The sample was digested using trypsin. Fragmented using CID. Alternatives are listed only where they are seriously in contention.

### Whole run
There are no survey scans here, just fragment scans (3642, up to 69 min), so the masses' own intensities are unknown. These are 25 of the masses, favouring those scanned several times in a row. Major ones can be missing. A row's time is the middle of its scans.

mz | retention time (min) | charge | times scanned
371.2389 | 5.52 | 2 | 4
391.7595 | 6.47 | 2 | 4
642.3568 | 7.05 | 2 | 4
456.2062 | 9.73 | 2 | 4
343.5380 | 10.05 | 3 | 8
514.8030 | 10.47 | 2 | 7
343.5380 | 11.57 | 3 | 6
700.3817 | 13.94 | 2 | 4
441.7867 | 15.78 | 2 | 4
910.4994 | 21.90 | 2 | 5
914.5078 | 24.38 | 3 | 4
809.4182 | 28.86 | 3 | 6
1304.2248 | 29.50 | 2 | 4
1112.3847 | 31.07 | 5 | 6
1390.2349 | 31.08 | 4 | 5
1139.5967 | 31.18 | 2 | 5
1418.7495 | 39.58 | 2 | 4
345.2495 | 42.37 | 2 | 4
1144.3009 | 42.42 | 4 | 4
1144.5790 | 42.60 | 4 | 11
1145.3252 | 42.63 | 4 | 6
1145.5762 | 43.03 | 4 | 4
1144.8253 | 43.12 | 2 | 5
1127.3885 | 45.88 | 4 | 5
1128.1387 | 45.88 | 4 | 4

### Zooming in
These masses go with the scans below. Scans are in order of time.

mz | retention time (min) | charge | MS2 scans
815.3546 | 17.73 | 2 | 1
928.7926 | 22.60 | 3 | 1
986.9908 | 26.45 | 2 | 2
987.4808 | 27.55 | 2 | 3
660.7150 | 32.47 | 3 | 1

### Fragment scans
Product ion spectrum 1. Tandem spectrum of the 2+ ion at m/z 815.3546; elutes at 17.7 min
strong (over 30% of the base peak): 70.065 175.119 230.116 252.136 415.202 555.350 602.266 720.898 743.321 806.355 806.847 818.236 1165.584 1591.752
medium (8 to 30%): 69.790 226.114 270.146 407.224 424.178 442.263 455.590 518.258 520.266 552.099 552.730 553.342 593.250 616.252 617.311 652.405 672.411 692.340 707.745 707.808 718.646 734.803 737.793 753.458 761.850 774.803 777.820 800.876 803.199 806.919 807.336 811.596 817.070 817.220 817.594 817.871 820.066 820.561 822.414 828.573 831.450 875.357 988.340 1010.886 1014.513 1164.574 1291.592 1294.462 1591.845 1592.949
Fragment assignments: 175.12 y1 +R, 1164.57 y10, 707.81 y12^2+ +PD(+37.95), 743.32 y13^2+ +A, 692.34 y6-NH3, 734.80 y13-NH3^2+, 806.36 precursor-H2O^2+, 806.85 precursor-NH3^2+, 70.07 imm(P), 1165.58 y10 isotope
Interpretation: GSAPDVPMQNYGSLR and a calcium ion in place of two protons (+37.947 Da), position not fixed by the fragments, possible, 40% / other, possible, 60%

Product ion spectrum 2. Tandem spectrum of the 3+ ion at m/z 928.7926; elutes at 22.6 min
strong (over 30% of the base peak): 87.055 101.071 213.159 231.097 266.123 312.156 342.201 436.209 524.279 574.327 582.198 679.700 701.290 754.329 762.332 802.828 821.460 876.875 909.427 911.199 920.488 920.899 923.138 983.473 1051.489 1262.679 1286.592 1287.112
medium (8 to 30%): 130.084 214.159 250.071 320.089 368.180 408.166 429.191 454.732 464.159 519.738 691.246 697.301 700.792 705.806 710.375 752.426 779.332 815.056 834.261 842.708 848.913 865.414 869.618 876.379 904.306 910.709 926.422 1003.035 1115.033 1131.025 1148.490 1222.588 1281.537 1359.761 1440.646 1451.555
Fragment assignments: 524.28 y4, 754.33 y6 +DD, 519.74 y8^2+ +FH, 1281.54 y10 +QD, 762.33 y12^2+ +NQ, 876.38 y14^2+ +LN(+0.98), 1115.03 y18^2+, 815.06 y20^3+ +TL, 1286.59 y21^2+ +E, 213.16 b2 +IV, 342.20 b3 +E, 821.46 b7, 752.43 b13^2+, 1131.03 b19^2+, 87.06 imm(N), 101.07 imm(Q), 876.88 y14^2+ isotope
Interpretation: IVETLQHIVLN(+0.98)NQQDFHDDVSYR, likely, 70% / IVETLQHIVLNNQ(+0.98)QDFHDDVSYR, unlikely, 5% / IVETLQHIVLNN(+0.98)QQDFHDDVSYR, unlikely, 5% / other, unlikely, 20%

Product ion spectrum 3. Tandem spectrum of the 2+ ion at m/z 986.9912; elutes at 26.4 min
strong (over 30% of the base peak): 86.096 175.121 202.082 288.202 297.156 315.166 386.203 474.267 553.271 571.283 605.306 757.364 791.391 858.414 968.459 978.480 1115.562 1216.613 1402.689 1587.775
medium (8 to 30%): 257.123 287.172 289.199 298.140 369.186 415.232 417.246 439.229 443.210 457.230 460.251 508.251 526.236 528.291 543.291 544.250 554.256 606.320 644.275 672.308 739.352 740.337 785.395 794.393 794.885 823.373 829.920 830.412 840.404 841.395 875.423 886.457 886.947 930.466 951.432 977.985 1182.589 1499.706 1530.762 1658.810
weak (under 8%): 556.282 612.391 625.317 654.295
Fragment assignments: 175.12 y1 +R, 288.20 y2 +L, 417.25 y3 +E, 474.27 y4 +G, 605.31 y5 +M, 791.39 y6 +W, 1115.56 y9 +QPV, 1216.61 y10 +T, 1402.69 y11 +W, 1530.76 y12 +Q, 1587.78 y13 +G, 794.39 y13^2+, 1658.81 y14 +A, 829.92 y14^2+, 886.46 y15^2+ +I, 202.08 b2 +NS, 315.17 b3 +I, 386.20 b4 +A, 571.28 b6 +GQ, 757.36 b7 +W, 858.41 b8 +T, 1182.59 b11 +QPV, 1499.71 b13 +WM, 785.40 y13-H2O^2+, 297.16 b3-H2O, 298.14 b3-NH3, 553.27 b6-H2O, 554.26 b6-NH3, 739.35 b7-H2O, 740.34 b7-NH3, 840.40 b8-H2O, 841.40 b8-NH3, 968.46 b9-H2O, 287.17 a3, 543.29 a6, 830.41 a8, 977.99 precursor-H2O^2+, 978.48 precursor-NH3^2+, 257.12 int(AGQ), 544.25 int(QWTQ), 86.10 imm(L/I)
Interpretation: NSIAGQWTQPVWMGELR, confident, 98%

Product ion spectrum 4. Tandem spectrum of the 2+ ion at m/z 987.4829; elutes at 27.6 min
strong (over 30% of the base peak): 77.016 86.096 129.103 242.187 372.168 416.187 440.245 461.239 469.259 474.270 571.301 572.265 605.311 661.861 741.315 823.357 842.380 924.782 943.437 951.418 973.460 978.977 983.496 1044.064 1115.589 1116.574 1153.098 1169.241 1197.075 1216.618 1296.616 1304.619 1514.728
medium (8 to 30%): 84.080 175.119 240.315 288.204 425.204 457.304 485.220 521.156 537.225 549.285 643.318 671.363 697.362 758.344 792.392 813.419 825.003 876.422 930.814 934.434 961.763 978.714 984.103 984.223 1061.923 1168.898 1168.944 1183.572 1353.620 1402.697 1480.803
Compared with scan 3, the neutral mass is about 0.98 Da heavier. Recurring here: scan 3's y1, y2, y4, y5, y10 and y11. Shifted by that mass: scan 3's b6 to 572.27, b7 to 758.34, b11 to 1183.57.
Fragment assignments: 175.12 y1 +R, 288.20 y2 +L, 474.27 y4 +GE, 605.31 y5 +M, 1216.62 y10, 1402.70 y11 +W, 572.27 b6, 758.34 b7 +W, 1183.57 b11, 549.29 y9-H2O^2+, 741.32 b7-NH3, 842.38 b8-NH3, 978.98 precursor-NH3^2+, 372.17 int(GQW), 86.10 imm(L/I)
Interpretation: N(+0.98)SIAGQWTQPVWMGELR, possible, 60% / other, possible, 40%

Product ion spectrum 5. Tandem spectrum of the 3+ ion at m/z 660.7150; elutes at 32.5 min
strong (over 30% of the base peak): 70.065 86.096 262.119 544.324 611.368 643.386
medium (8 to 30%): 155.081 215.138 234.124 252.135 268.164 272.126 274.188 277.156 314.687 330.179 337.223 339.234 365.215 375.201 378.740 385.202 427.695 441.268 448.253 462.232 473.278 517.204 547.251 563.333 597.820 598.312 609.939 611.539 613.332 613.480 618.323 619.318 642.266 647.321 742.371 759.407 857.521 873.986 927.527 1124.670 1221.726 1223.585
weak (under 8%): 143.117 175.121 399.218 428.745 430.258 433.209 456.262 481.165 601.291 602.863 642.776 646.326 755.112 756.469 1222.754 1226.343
Fragment assignments: 175.12 y1 +R, 274.19 y2 +V, 473.28 y4 +QA, 544.32 y5 +A, 643.39 y6 +V, 756.47 y7 +I, 378.74 y7^2+, 857.52 y8 +T, 1124.67 y11 +PGI, 1221.73 y12 +P, 611.37 y12^2+, 262.12 b2 +NF, 375.20 b3 +L, 547.25 b5 +GD, 646.33 b6 +V, 759.41 b7 +I, 456.26 y4-NH3, 602.86 y12-NH3^2+, 742.37 b7-NH3, 234.12 a2, 618.32 a6, 155.08 int(PG), 215.14 int(IT), 252.14 int(PPG), 268.16 int(PGI), 272.13 int(GDV), 433.21 int(FLGD), 70.07 imm(P), 86.10 imm(L/I)
Interpretation: NFLGDVIPPGITIVAQAVR, confident, 99%

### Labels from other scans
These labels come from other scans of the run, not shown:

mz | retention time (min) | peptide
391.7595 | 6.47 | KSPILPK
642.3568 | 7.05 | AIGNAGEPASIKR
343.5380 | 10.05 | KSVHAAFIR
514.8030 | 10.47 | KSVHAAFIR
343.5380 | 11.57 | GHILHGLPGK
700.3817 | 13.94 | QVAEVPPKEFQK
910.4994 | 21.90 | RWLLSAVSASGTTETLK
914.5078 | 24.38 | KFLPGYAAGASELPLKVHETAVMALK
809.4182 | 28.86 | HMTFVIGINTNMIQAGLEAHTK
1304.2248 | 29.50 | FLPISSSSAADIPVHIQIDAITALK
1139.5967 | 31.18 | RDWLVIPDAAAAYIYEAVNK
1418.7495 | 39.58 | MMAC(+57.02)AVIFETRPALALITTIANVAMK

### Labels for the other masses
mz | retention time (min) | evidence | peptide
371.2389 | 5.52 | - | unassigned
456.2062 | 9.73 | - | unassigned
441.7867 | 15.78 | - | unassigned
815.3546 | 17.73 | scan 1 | GSAPDVPMQNYGSLR + a calcium ion in place of two protons (+37.947 Da) (site open) (only a guess)
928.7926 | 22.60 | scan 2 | IVETLQHIVLN(+0.98)NQQDFHDDVSYR (site uncertain)
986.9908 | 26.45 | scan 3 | NSIAGQWTQPVWMGELR
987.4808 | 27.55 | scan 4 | N(+0.98)SIAGQWTQPVWMGELR (uncertain)
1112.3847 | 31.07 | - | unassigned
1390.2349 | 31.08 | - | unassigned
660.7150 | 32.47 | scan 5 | NFLGDVIPPGITIVAQAVR
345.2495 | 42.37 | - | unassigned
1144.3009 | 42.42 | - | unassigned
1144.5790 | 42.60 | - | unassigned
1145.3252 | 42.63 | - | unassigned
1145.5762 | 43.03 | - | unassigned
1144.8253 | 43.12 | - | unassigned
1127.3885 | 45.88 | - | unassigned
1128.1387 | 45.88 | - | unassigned